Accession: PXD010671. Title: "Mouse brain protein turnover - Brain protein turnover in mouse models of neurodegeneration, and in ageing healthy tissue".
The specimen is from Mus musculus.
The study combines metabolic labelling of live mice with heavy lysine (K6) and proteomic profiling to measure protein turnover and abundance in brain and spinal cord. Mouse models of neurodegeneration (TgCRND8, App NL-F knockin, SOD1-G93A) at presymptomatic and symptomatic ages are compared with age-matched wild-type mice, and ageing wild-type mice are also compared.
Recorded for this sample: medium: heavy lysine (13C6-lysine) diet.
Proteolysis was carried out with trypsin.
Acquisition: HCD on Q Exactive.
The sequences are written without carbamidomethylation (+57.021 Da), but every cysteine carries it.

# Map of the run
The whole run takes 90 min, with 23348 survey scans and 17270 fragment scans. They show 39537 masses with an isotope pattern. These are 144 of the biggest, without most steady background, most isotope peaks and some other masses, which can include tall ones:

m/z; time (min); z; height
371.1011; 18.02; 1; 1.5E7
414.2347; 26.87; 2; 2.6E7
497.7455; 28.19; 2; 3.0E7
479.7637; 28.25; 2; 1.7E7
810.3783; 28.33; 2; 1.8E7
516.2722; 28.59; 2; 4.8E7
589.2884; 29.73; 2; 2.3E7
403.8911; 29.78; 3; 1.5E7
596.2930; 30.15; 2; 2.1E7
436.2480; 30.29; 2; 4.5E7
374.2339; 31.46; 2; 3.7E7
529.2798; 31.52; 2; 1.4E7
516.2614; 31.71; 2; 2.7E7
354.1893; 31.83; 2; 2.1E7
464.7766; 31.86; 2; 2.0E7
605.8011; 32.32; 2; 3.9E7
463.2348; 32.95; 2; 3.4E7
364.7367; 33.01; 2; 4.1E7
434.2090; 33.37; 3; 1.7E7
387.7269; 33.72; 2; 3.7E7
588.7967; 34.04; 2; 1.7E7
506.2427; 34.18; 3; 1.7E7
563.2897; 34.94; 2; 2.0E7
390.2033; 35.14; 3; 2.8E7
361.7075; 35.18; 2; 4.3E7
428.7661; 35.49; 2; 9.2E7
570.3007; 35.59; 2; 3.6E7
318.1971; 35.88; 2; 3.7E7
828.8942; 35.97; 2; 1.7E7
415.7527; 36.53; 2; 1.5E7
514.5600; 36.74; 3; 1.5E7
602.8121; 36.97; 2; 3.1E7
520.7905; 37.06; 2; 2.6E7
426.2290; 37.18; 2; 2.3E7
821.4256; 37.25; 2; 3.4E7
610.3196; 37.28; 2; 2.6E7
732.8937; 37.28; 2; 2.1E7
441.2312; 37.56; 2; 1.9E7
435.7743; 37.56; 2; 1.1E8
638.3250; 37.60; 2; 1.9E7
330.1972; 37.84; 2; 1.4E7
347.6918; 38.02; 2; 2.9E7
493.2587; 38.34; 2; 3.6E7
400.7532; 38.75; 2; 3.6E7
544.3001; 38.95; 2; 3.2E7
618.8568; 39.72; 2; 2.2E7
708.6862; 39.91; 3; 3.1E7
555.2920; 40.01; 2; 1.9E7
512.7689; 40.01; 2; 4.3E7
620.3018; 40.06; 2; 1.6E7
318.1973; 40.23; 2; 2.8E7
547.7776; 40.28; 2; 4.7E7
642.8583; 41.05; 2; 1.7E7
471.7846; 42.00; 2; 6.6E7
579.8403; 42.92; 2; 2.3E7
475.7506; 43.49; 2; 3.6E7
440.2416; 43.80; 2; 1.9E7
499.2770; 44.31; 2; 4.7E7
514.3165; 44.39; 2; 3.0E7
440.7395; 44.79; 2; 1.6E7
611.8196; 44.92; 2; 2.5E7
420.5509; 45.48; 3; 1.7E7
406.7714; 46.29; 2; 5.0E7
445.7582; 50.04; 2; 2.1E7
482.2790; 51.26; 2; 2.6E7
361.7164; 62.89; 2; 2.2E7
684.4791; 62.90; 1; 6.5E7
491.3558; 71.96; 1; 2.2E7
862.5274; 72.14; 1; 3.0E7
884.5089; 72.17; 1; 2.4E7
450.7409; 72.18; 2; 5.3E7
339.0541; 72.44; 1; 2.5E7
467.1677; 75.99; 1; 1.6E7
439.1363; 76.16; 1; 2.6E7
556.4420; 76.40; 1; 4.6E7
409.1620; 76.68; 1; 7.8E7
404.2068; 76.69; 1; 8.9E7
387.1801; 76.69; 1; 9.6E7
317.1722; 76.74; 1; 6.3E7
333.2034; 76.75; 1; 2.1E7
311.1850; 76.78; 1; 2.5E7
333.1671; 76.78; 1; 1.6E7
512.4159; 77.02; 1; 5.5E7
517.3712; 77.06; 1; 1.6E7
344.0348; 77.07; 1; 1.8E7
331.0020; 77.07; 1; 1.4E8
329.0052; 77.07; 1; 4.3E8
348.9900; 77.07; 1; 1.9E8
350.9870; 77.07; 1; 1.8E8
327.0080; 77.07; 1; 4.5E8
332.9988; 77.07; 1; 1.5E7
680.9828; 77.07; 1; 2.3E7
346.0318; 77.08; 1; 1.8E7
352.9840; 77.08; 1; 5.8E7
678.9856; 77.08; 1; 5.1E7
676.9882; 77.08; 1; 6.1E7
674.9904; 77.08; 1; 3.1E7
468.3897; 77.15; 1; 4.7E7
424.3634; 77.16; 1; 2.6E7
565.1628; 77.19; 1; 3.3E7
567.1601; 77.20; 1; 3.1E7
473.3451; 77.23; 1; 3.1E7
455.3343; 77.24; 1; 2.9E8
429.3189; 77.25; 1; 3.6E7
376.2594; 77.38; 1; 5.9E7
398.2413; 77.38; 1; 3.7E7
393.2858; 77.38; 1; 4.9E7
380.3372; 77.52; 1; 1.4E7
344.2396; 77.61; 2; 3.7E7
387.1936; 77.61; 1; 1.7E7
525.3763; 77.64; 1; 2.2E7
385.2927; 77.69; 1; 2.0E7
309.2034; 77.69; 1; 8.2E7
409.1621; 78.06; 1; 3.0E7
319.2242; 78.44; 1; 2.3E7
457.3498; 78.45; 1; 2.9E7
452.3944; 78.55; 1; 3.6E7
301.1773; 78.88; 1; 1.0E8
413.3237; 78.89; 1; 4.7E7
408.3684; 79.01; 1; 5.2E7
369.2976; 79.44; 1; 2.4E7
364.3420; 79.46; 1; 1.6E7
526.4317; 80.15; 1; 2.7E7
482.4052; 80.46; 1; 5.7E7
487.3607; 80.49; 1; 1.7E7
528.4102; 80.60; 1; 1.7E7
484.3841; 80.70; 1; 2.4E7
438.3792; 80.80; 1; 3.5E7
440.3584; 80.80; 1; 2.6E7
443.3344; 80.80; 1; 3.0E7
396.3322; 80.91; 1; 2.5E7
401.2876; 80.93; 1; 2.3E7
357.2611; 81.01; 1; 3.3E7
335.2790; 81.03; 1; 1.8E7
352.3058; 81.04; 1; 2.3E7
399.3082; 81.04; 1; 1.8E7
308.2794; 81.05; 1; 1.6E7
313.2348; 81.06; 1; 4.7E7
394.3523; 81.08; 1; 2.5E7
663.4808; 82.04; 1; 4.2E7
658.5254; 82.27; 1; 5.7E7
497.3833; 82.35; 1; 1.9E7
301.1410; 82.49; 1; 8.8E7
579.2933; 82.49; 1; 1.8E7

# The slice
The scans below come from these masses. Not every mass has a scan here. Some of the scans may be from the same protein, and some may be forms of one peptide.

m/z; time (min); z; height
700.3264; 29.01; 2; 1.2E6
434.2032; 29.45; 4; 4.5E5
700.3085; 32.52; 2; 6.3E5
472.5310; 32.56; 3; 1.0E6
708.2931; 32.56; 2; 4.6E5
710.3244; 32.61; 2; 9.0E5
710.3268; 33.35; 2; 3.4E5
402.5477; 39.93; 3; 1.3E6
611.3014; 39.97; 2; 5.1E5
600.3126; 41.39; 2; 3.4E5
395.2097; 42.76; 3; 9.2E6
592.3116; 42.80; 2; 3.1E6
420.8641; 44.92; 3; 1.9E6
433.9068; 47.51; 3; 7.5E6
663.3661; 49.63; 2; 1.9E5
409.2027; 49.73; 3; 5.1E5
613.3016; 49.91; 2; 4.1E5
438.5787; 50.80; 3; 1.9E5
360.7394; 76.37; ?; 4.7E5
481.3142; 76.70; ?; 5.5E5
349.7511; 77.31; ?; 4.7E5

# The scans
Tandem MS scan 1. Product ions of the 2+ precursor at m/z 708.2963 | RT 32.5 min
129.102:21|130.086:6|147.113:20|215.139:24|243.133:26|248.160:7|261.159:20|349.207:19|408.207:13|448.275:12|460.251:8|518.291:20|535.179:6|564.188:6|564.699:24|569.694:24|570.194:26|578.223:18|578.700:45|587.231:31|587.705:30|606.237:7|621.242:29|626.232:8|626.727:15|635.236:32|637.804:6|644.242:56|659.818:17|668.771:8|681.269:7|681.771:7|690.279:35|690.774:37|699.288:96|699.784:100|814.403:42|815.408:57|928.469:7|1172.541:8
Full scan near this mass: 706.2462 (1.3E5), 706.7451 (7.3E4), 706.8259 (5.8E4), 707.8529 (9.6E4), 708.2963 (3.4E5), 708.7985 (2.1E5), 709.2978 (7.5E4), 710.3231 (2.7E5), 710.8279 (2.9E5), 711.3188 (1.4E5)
Peptide candidates: {"LEGQMGEDGNSIK + a calcium ion in place of two protons (+37.947 Da) (site open)": 0.40, "other": 0.60}
Protein: Neural cell adhesion molecule 1 (Ncam1, P13595), if the peptide is right
Marked peaks:
m/z 699.78: p-NH3 2+
m/z 699.29: p-H2O 2+
m/z 587.23: y(11) 2+
m/z 243.13: b(2)
m/z 215.14: a(2)
m/z 129.10: y(1)-H2O
m/z 518.29: y(5)
m/z 147.11: y(1)
m/z 578.22: y(11)-H2O 2+
m/z 130.09: y(1)-NH3

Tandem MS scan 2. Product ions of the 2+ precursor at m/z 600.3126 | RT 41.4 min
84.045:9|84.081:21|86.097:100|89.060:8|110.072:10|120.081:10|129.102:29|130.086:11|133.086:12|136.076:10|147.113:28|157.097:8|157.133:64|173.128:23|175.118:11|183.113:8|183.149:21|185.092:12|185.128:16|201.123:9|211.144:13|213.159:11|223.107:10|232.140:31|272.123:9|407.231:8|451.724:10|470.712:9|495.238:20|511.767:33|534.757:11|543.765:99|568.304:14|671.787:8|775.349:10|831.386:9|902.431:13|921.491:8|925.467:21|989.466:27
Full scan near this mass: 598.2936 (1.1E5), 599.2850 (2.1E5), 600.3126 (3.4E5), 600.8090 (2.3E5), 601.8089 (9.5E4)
Peptide candidates: {"LPSGSDHVM(+15.99)LK": 0.99}
Protein: Neural cell adhesion molecule 1 (Ncam1, P13595)
Marked peaks:
m/z 86.10: imm(L/I)
m/z 543.77: y(10) 2+
m/z 511.77: y(10)-CH4SO 2+
m/z 129.10: y(1)-H2O
m/z 147.11: y(1)
m/z 989.47: y(9)
m/z 183.15: a(2)
m/z 84.08: imm(K-NH3)
m/z 925.47: y(9)-CH4SO
m/z 495.24: y(9) 2+
m/z 568.30: p-CH4SO 2+
m/z 211.14: b(2)
m/z 902.43: y(8)
m/z 185.09: internal PS
m/z 130.09: y(1)-NH3
m/z 534.76: y(10)-H2O 2+
m/z 451.72: y(8) 2+
m/z 110.07: imm(H)
m/z 470.71: b(9) 2+
m/z 407.23: y(3)
m/z 157.10: internal PS-CO

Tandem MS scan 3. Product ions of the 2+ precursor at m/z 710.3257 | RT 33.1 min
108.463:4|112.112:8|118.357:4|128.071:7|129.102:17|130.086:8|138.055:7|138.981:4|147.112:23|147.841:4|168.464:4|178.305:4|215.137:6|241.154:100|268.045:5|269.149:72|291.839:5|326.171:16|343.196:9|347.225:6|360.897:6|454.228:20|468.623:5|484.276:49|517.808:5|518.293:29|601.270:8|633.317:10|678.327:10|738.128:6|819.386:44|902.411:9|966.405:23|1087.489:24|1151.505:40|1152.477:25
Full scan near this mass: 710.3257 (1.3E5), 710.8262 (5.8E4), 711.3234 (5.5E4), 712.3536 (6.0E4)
Peptide candidates: {"(+26.02)-LEGQM(+15.99)GEDGNSIK": 0.85, "other": 0.15}
Protein: Neural cell adhesion molecule 1 (Ncam1, P13595)
Marked peaks:
m/z 241.15: a(2)
m/z 269.15: b(2)
m/z 819.39: y(8)
m/z 1151.51: y(11)
m/z 518.29: y(5)
m/z 147.11: y(1)
m/z 966.41: y(9)
m/z 454.23: b(4)
m/z 129.10: y(1)-H2O
m/z 326.17: b(3)
m/z 678.33: p-CH4SO 2+
m/z 633.32: y(6)
m/z 130.09: y(1)-NH3
m/z 112.11: a(1)
m/z 601.27: b(5)
m/z 347.23: y(3)

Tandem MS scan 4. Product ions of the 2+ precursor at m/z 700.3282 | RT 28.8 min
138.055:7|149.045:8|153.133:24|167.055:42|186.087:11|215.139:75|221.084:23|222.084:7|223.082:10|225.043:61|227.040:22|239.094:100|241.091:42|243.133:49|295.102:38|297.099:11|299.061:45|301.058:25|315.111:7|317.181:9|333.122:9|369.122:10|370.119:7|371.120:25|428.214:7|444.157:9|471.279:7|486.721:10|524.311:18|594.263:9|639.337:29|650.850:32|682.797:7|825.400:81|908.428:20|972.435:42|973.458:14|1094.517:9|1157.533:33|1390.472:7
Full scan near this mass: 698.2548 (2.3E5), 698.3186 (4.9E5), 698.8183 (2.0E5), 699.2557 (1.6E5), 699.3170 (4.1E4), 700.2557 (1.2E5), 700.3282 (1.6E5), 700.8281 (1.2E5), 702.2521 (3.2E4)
Peptide candidates: {"LEGQM(+15.99)GEDGNSIK(+6.02)": 0.99}
Protein: Neural cell adhesion molecule 1 (Ncam1, P13595)
Marked peaks:
m/z 825.40: y(8)
m/z 215.14: a(2)
m/z 243.13: b(2)
m/z 972.44: y(9)
m/z 639.34: y(6)
m/z 153.13: y(1)
m/z 524.31: y(5)
m/z 486.72: y(9) 2+
m/z 333.12: internal GQM(+15.99)
m/z 428.21: b(4)

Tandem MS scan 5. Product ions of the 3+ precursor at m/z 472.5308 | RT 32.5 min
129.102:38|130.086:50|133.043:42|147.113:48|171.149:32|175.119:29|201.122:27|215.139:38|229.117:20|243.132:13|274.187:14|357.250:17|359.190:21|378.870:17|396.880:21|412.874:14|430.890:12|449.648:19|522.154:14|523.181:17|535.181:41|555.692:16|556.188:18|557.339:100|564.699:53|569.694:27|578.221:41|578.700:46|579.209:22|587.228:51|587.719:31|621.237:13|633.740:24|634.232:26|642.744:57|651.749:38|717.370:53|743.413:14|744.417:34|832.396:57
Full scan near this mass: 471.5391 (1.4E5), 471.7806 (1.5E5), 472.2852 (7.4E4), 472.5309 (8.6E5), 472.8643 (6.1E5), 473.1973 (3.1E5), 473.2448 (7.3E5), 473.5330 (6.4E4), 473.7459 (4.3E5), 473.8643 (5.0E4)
Peptide candidates: {"LEGQMGEDGNSIK plus a calcium ion in place of two protons (+37.947 Da), site not determined": 0.40, "other": 0.60}
Protein: Neural cell adhesion molecule 1 (Ncam1, P13595), if the peptide is right
Marked peaks:
m/z 642.74: y(12)-H2O 2+
m/z 587.23: y(11) 2+
m/z 130.09: y(1)-NH3
m/z 147.11: y(1)
m/z 578.22: y(11)-H2O 2+
m/z 215.14: a(2)
m/z 651.75: y(12) 2+
m/z 129.10: y(1)-H2O
m/z 243.13: b(2)

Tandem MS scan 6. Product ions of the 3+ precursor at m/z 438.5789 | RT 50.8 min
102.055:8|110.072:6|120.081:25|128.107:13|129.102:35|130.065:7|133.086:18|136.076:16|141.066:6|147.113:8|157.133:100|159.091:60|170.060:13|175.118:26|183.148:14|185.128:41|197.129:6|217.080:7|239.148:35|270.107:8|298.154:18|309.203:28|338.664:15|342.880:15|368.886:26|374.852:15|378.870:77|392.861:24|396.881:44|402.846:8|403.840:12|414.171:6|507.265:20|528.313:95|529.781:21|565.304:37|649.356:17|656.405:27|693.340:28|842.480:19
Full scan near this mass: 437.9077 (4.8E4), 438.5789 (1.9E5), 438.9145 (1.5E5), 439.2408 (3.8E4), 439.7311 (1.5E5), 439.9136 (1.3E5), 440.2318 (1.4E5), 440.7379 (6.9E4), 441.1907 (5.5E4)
Peptide candidates: {"ALASEWKPE(+14.02)IR": 0.85, "other": 0.15}
Protein: Neural cell adhesion molecule 1 (Ncam1, P13595)
Marked peaks:
m/z 157.13: a(2)
m/z 528.31: y(4)
m/z 159.09: imm(W)
m/z 185.13: b(2)
m/z 565.30: y(9) 2+
m/z 656.41: y(5)
m/z 175.12: y(1)
m/z 529.78: y(8) 2+
m/z 842.48: y(6)
m/z 102.06: imm(E)
m/z 217.08: internal SE

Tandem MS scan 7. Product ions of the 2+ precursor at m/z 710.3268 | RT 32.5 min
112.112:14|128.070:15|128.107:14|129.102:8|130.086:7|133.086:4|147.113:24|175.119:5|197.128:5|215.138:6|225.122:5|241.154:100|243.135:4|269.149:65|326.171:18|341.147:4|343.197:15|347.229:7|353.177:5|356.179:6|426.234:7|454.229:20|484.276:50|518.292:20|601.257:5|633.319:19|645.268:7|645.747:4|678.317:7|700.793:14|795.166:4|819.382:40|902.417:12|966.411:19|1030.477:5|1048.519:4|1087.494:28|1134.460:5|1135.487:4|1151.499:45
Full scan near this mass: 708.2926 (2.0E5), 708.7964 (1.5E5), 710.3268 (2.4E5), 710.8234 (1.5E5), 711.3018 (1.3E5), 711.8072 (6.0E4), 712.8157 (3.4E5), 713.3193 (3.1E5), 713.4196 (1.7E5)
Same precursor as scan 3. The peaks in common include scan 3's b(4), y(1), y(3), y(5), y(6), y(8), y(9) and y(11).
Peptide candidates: {"(+26.02)-LEGQM(+15.99)GEDGNSIK": 0.80, "other": 0.20}
Protein: Neural cell adhesion molecule 1 (Ncam1, P13595), if the peptide is right
Marked peaks:
m/z 241.15: a(2)
m/z 269.15: b(2)
m/z 1151.50: y(11)
m/z 819.38: y(8)
m/z 1087.49: y(11)-CH4SO
m/z 147.11: y(1)
m/z 518.29: y(5)
m/z 454.23: b(4)
m/z 966.41: y(9)
m/z 633.32: y(6)
m/z 326.17: b(3)
m/z 112.11: a(1)
m/z 902.42: y(9)-CH4SO
m/z 129.10: y(1)-H2O
m/z 347.23: y(3)
m/z 130.09: y(1)-NH3
m/z 426.23: a(4)
m/z 1030.48: y(10)-CH4SO

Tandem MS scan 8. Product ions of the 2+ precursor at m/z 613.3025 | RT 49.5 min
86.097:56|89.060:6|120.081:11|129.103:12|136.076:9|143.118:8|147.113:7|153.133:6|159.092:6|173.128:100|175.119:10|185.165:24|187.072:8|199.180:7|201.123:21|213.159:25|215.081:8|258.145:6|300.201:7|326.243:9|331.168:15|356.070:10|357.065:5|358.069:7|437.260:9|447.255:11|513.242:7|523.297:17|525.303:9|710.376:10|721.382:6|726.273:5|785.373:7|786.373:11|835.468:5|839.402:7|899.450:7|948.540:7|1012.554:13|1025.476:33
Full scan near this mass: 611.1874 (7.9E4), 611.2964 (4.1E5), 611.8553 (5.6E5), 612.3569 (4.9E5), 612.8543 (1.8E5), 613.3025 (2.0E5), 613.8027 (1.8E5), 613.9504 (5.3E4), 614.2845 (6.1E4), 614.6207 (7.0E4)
Peptide candidates: {"SLGEESWHFK(+6.02)": 0.99}
Protein: Neural cell adhesion molecule 1 (Ncam1, P13595)
Marked peaks:
m/z 173.13: a(2)
m/z 86.10: imm(L/I)
m/z 1025.48: y(8)
m/z 201.12: b(2)
m/z 120.08: imm(F)
m/z 710.38: y(5)
m/z 437.26: y(3)
m/z 187.07: internal GE
m/z 300.20: y(2)
m/z 839.40: y(6)
m/z 513.24: y(8) 2+
m/z 153.13: y(1)
m/z 258.15: b(3)
m/z 159.09: imm(W)

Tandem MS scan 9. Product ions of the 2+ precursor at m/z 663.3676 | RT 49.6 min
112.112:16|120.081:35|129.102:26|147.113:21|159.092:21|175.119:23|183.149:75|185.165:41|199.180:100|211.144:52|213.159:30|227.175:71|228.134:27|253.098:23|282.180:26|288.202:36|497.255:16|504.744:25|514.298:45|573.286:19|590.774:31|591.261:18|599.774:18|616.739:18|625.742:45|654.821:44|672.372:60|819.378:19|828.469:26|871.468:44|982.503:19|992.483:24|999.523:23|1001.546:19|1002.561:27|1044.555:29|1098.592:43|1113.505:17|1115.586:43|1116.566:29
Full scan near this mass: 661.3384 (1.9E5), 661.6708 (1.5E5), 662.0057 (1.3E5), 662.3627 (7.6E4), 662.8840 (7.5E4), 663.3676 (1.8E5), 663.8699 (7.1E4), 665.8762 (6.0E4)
Peptide candidates: {"(+26.02)-ALASEWKPEIR": 0.75, "other": 0.25}
Protein: Neural cell adhesion molecule 1 (Ncam1, P13595), if the peptide is right
Marked peaks:
m/z 183.15: a(2)
m/z 211.14: b(2)
m/z 514.30: y(4)
m/z 1115.59: y(9)
m/z 288.20: y(2)
m/z 1044.56: y(8)
m/z 828.47: y(6)
m/z 282.18: b(3)
m/z 175.12: y(1)
m/z 159.09: imm(W)

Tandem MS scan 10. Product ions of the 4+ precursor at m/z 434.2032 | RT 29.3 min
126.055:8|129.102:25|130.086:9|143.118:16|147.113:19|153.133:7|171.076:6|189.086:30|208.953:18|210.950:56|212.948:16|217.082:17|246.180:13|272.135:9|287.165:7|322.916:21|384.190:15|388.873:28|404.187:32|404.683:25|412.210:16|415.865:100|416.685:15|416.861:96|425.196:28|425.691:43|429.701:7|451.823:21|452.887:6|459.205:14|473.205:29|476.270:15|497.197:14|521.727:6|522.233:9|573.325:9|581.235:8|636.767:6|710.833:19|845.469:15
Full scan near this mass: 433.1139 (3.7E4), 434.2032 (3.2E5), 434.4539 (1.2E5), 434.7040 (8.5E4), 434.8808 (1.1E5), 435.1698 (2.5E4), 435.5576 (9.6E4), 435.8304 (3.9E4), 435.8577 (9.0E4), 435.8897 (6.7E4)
Peptide candidates: {"SEPPESEAKPAPTEVK + a calcium ion in place of two protons (+37.947 Da) (site open)": 0.40, "other": 0.60}
Protein: Neural cell adhesion molecule 1 (Ncam1, P13595), if the peptide is right
Marked peaks:
m/z 189.09: a(2)
m/z 129.10: y(1)-H2O
m/z 147.11: y(1)
m/z 710.83: y(13) 2+
m/z 217.08: b(2)
m/z 476.27: y(4)
m/z 497.20: b(9) 2+
m/z 246.18: y(2)
m/z 130.09: y(1)-NH3
m/z 573.33: y(5)
m/z 581.24: b(11) 2+
m/z 287.17: y(5) 2+
m/z 429.70: p-H2O 4+

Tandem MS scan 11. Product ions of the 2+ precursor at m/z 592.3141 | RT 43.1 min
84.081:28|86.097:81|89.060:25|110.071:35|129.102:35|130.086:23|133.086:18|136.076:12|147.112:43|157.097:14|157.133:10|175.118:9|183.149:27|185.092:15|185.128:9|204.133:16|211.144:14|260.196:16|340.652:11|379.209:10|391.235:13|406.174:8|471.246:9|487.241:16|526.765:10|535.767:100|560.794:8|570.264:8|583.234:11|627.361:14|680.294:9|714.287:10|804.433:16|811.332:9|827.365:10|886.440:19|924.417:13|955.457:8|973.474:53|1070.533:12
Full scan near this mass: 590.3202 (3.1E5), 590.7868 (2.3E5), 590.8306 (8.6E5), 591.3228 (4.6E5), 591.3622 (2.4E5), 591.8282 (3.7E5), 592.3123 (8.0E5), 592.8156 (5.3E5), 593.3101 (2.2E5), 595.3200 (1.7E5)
Relative to scan 2, this peptide measures about 16.00 Da lighter. The peaks in common include scan 2's b(2) and y(1). Shifted by that mass, divided by the ion's charge: scan 2's y(3) to 391.24, y(8) to 886.44, y(9) to 973.47, y(9) 2+ to 487.24, y(10) 2+ to 535.77.
Peptide candidates: {"LPSGSDHVMLK": 0.99}
Protein: Neural cell adhesion molecule 1 (Ncam1, P13595)
Marked peaks:
m/z 535.77: y(10) 2+
m/z 86.10: imm(L/I)
m/z 973.47: y(9)
m/z 147.11: y(1)
m/z 110.07: imm(H)
m/z 129.10: y(1)-H2O
m/z 84.08: imm(K-NH3)
m/z 183.15: a(2)
m/z 130.09: y(1)-NH3
m/z 886.44: y(8)
m/z 487.24: y(9) 2+
m/z 260.20: y(2)
m/z 185.09: internal PS
m/z 157.10: internal PS-CO
m/z 211.14: b(2)
m/z 627.36: y(5)
m/z 391.24: y(3)
m/z 924.42: b(9)
m/z 1070.53: y(10)
m/z 526.77: y(10)-H2O 2+
m/z 955.46: y(9)-H2O

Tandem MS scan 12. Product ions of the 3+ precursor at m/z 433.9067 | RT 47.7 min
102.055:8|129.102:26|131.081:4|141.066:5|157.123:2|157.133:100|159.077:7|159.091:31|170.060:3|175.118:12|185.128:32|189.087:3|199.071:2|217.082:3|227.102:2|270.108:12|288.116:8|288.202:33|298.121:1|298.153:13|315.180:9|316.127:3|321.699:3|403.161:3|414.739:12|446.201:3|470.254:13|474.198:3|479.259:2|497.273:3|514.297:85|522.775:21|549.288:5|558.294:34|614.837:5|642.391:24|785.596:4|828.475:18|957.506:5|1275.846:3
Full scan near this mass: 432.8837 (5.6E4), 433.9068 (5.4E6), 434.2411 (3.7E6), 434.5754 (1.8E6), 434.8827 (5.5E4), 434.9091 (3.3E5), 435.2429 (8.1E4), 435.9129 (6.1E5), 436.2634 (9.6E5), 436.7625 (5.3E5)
Compared with scan 6, the neutral mass is about 14.02 Da lighter. Shared peaks include scan 6's b(2) and y(1). Shifted by that mass, divided by the ion's charge: scan 6's y(4) to 514.30, y(5) to 642.39, y(6) to 828.48, y(8) 2+ to 522.78, y(9) 2+ to 558.29.
Peptide candidates: {"ALASEWKPEIR": 0.99}
Protein: Neural cell adhesion molecule 1 (Ncam1, P13595)
Marked peaks:
m/z 157.13: a(2)
m/z 514.30: y(4)
m/z 558.29: y(9) 2+
m/z 288.20: y(2)
m/z 185.13: b(2)
m/z 159.09: imm(W)
m/z 642.39: y(5)
m/z 522.78: y(8) 2+
m/z 828.48: y(6)
m/z 470.25: y(7)-H2O 2+
m/z 270.11: internal ASE-H2O
m/z 414.74: y(6) 2+
m/z 175.12: y(1)
m/z 315.18: internal WK
m/z 102.06: imm(E)
m/z 288.12: internal ASE
m/z 159.08: internal AS
m/z 141.07: internal AS-H2O
m/z 549.29: y(9)-H2O 2+
m/z 614.84: y(10) 2+
m/z 957.51: y(7)
m/z 131.08: internal AS-CO
m/z 189.09: internal SE-CO
m/z 497.27: y(4)-NH3
m/z 403.16: internal SEW
m/z 474.20: internal ASEW
m/z 321.70: y(5) 2+
m/z 316.13: internal EW
m/z 217.08: internal SE
m/z 227.10: internal PE
m/z 479.26: y(7) 2+
m/z 199.07: internal SE-H2O

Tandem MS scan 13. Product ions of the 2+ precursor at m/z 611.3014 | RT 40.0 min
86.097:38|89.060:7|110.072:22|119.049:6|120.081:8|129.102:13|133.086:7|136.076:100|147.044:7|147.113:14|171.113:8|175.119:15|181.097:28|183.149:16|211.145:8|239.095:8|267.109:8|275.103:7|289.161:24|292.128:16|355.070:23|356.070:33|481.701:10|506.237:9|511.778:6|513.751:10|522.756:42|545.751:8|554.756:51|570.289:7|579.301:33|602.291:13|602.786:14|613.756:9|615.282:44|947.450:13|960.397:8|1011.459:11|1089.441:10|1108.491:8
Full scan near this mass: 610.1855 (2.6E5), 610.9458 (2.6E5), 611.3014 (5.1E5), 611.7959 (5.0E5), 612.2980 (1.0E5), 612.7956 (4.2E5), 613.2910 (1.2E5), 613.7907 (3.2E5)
Peptide candidates: {"LPSGSDHVM(+15.99)LK with a sodium ion in place of a proton (+21.982 Da) (unlocalised)": 0.35, "other": 0.65}
Protein: Neural cell adhesion molecule 1 (Ncam1, P13595), if the peptide is right
Marked peaks:
m/z 554.76: y(10) 2+
m/z 522.76: y(10)-CH4SO 2+
m/z 86.10: imm(L/I)
m/z 579.30: p-CH4SO 2+
m/z 110.07: imm(H)
m/z 183.15: a(2)
m/z 602.79: p-NH3 2+
m/z 147.11: y(1)
m/z 602.29: p-H2O 2+
m/z 129.10: y(1)-H2O
m/z 947.45: y(9)-CH4SO
m/z 1011.46: y(9)
m/z 481.70: b(9) 2+
m/z 506.24: y(9) 2+
m/z 545.75: y(10)-H2O 2+
m/z 211.15: b(2)
m/z 1108.49: y(10)

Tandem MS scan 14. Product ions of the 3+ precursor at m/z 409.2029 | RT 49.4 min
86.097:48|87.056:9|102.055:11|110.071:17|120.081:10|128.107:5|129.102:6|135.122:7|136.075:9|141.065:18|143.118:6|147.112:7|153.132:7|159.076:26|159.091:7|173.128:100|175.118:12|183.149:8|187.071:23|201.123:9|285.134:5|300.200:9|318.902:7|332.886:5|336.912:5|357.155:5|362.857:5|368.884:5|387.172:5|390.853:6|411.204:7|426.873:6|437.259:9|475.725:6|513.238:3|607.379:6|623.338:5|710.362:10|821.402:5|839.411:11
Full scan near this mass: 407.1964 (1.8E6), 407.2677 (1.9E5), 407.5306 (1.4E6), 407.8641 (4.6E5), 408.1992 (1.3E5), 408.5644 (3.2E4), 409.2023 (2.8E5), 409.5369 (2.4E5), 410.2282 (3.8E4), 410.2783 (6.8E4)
The same neutral mass as scan 8, at another charge and at about the same time. The peaks in common include scan 8's b(2), y(1), y(2), y(3), y(5), y(6) and y(8) 2+.
Peptide candidates: {"SLGEESWHFK(+6.02)": 0.99}
Protein: Neural cell adhesion molecule 1 (Ncam1, P13595)
Marked peaks:
m/z 173.13: a(2)
m/z 86.10: imm(L/I)
m/z 159.08: internal GE-CO
m/z 187.07: internal GE
m/z 110.07: imm(H)
m/z 839.41: y(6)
m/z 102.06: imm(E)
m/z 710.36: y(5)
m/z 120.08: imm(F)
m/z 437.26: y(3)
m/z 300.20: y(2)
m/z 201.12: b(2)
m/z 159.09: imm(W)
m/z 411.20: y(6)-H2O 2+
m/z 153.13: y(1)
m/z 135.12: y(1)-H2O
m/z 475.73: y(7)-H2O 2+
m/z 821.40: y(6)-H2O
m/z 285.13: internal HF
m/z 623.34: y(4)
m/z 513.24: y(8) 2+

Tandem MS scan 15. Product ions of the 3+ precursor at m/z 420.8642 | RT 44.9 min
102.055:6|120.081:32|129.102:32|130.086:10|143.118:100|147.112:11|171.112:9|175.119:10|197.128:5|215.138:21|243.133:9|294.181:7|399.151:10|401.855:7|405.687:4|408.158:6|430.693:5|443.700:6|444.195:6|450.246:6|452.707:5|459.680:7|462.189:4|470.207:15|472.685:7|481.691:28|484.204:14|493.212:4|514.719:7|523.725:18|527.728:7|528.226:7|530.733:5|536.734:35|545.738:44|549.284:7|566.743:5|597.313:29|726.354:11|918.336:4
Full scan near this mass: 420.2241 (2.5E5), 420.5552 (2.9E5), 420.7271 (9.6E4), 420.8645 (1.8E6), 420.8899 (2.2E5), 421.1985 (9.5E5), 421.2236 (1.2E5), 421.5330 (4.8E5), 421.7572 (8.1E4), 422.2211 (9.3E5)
Peptide candidates: {"GLGEISAATEFK plus a calcium ion in place of two protons (+37.947 Da), site not determined": 0.40, "other": 0.60}
Protein: Neural cell adhesion molecule 1 (Ncam1, P13595), if the peptide is right
Marked peaks:
m/z 143.12: a(2)
m/z 545.74: y(10) 2+
m/z 536.73: y(10)-H2O 2+
m/z 120.08: imm(F)
m/z 129.10: y(1)-H2O
m/z 215.14: internal EI-CO
m/z 147.11: y(1)
m/z 130.09: y(1)-NH3
m/z 243.13: internal EI
m/z 171.11: b(2)
m/z 294.18: y(2)
m/z 401.86: y(11) 3+
m/z 102.06: imm(E)
m/z 444.20: y(8)-NH3 2+
m/z 443.70: y(8)-H2O 2+
m/z 452.71: y(8) 2+

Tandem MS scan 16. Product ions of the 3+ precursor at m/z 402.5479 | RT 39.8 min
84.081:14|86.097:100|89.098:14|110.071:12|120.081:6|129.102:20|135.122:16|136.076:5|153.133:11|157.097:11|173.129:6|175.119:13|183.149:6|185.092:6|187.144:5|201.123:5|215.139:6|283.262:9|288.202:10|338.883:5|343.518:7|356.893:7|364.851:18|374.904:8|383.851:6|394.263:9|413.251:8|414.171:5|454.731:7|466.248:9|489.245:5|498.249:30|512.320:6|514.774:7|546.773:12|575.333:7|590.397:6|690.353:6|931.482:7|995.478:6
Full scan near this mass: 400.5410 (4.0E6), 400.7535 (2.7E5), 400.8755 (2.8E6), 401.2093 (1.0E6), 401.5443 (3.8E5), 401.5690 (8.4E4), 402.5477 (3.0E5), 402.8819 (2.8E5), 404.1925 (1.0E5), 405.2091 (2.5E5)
Relative to scan 2, the neutral mass is about 6.01 Da heavier. Shifted by that mass, divided by the ion's charge: that scan's y(3) to 413.25, y(8) 2+ to 454.73, y(9) to 995.48, y(9) 2+ to 498.25, y(10) 2+ to 546.77.
Peptide candidates: {"LPSGSDHVM(+15.99)LK(+6.02)": 0.99}
Protein: Neural cell adhesion molecule 1 (Ncam1, P13595)
Marked peaks:
m/z 86.10: imm(L/I)
m/z 498.25: y(9) 2+
m/z 364.85: y(10) 3+
m/z 135.12: y(1)-H2O
m/z 110.07: imm(H)
m/z 546.77: y(10) 2+
m/z 157.10: internal PS-CO
m/z 153.13: y(1)
m/z 466.25: y(9)-CH4SO 2+
m/z 413.25: y(3)
m/z 454.73: y(8) 2+
m/z 514.77: y(10)-CH4SO 2+
m/z 995.48: y(9)
m/z 183.15: a(2)
m/z 185.09: internal PS
m/z 512.32: y(4)
m/z 489.25: y(9)-H2O 2+

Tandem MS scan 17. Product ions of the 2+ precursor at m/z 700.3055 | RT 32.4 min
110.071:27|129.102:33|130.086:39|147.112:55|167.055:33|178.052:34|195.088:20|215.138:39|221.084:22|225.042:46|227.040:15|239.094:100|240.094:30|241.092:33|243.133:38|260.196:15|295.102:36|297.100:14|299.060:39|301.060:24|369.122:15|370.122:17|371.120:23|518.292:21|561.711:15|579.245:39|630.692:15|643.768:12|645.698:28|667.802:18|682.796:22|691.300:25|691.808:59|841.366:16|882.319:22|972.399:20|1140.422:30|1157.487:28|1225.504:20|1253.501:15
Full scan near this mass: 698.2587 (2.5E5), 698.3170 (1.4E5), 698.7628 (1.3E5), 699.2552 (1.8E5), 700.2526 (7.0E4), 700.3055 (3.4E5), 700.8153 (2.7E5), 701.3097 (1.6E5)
Peptide candidates: {"LEGQMGEDGNSIK, carrying a sodium ion in place of a proton (+21.982 Da) at an undetermined site": 0.90}
Protein: Neural cell adhesion molecule 1 (Ncam1, P13595)
Marked peaks:
m/z 147.11: y(1)
m/z 130.09: y(1)-NH3
m/z 215.14: a(2)
m/z 579.25: y(11) 2+
m/z 243.13: b(2)
m/z 129.10: y(1)-H2O
m/z 1140.42: b(11)
m/z 1157.49: y(11)
m/z 691.30: p-H2O 2+
m/z 882.32: b(8)
m/z 518.29: y(5)
m/z 1225.50: a(12)
m/z 972.40: y(9)
m/z 841.37: y(8)
m/z 1253.50: b(12)
m/z 260.20: y(2)
m/z 643.77: y(12) 2+

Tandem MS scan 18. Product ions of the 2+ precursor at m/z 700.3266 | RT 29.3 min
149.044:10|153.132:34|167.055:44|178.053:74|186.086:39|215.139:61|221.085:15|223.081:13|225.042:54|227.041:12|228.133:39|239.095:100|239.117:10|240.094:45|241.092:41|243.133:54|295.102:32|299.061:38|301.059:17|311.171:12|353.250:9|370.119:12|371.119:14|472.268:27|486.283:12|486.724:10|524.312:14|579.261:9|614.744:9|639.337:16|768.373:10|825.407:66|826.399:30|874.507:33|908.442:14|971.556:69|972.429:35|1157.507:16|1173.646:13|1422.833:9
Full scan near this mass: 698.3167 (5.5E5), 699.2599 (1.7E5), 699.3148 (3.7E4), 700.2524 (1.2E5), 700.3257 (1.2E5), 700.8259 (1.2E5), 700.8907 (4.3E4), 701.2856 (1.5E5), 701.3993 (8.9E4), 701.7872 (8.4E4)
The same precursor as scan 4. Recurring here: scan 4's b(2), y(1), y(5), y(6), y(8), y(9) and y(9) 2+.
Peptide candidates: {"LEGQM(+15.99)GEDGNSIK(+6.02)": 0.99}
Protein: Neural cell adhesion molecule 1 (Ncam1, P13595)
Marked peaks:
m/z 825.41: y(8)
m/z 215.14: a(2)
m/z 243.13: b(2)
m/z 972.43: y(9)
m/z 153.13: y(1)
m/z 1157.51: y(11)
m/z 639.34: y(6)
m/z 524.31: y(5)
m/z 908.44: y(9)-CH4SO
m/z 311.17: y(6)-H2O 2+
m/z 768.37: y(7)
m/z 486.72: y(9) 2+
m/z 579.26: y(11) 2+
m/z 353.25: y(3)

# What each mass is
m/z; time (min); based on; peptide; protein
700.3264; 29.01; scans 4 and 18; LEGQM(+15.99)GEDGNSIK(+6.02); Ncam1
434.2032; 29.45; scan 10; SEPPESEAKPAPTEVK, carrying a calcium ion in place of two protons (+37.947 Da) at an undetermined site (only a guess); Ncam1, if the peptide is right
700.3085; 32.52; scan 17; LEGQMGEDGNSIK and a sodium ion in place of a proton (+21.982 Da), position not fixed by the fragments; Ncam1
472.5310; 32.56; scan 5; LEGQMGEDGNSIK with a calcium ion in place of two protons (+37.947 Da) (unlocalised) (only a guess); Ncam1, if the peptide is right
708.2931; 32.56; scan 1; LEGQMGEDGNSIK + a calcium ion in place of two protons (+37.947 Da) (site open) (only a guess); Ncam1, if the peptide is right
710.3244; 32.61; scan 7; (+26.02)-LEGQM(+15.99)GEDGNSIK (uncertain); Ncam1, if the peptide is right
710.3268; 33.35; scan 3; (+26.02)-LEGQM(+15.99)GEDGNSIK; Ncam1
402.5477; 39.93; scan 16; LPSGSDHVM(+15.99)LK(+6.02); Ncam1
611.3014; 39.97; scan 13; LPSGSDHVM(+15.99)LK + a sodium ion in place of a proton (+21.982 Da) (site open) (only a guess); Ncam1, if the peptide is right
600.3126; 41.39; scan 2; LPSGSDHVM(+15.99)LK; Ncam1
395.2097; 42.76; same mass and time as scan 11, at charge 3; LPSGSDHVMLK; Ncam1
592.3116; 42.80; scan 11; LPSGSDHVMLK; Ncam1
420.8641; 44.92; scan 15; GLGEISAATEFK plus a calcium ion in place of two protons (+37.947 Da), site not determined (only a guess); Ncam1, if the peptide is right
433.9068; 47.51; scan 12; ALASEWKPEIR; Ncam1
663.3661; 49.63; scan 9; (+26.02)-ALASEWKPEIR (uncertain); Ncam1, if the peptide is right
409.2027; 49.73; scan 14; SLGEESWHFK(+6.02); Ncam1
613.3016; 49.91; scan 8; SLGEESWHFK(+6.02); Ncam1
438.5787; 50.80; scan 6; ALASEWKPE(+14.02)IR; Ncam1
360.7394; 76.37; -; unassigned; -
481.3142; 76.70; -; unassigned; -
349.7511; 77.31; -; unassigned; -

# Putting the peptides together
- Scans 2, 3, 4, 6, 8, 11, 12, 14, 16, 17 and 18: 4 peptides of Neural cell adhesion molecule 1 (Ncam1, P13595). These scans cover residues 540-549, 607-619 and 641-662 of its 1115 residues. Scans 1, 5, 7, 9, 10, 13 and 15 may belong here too.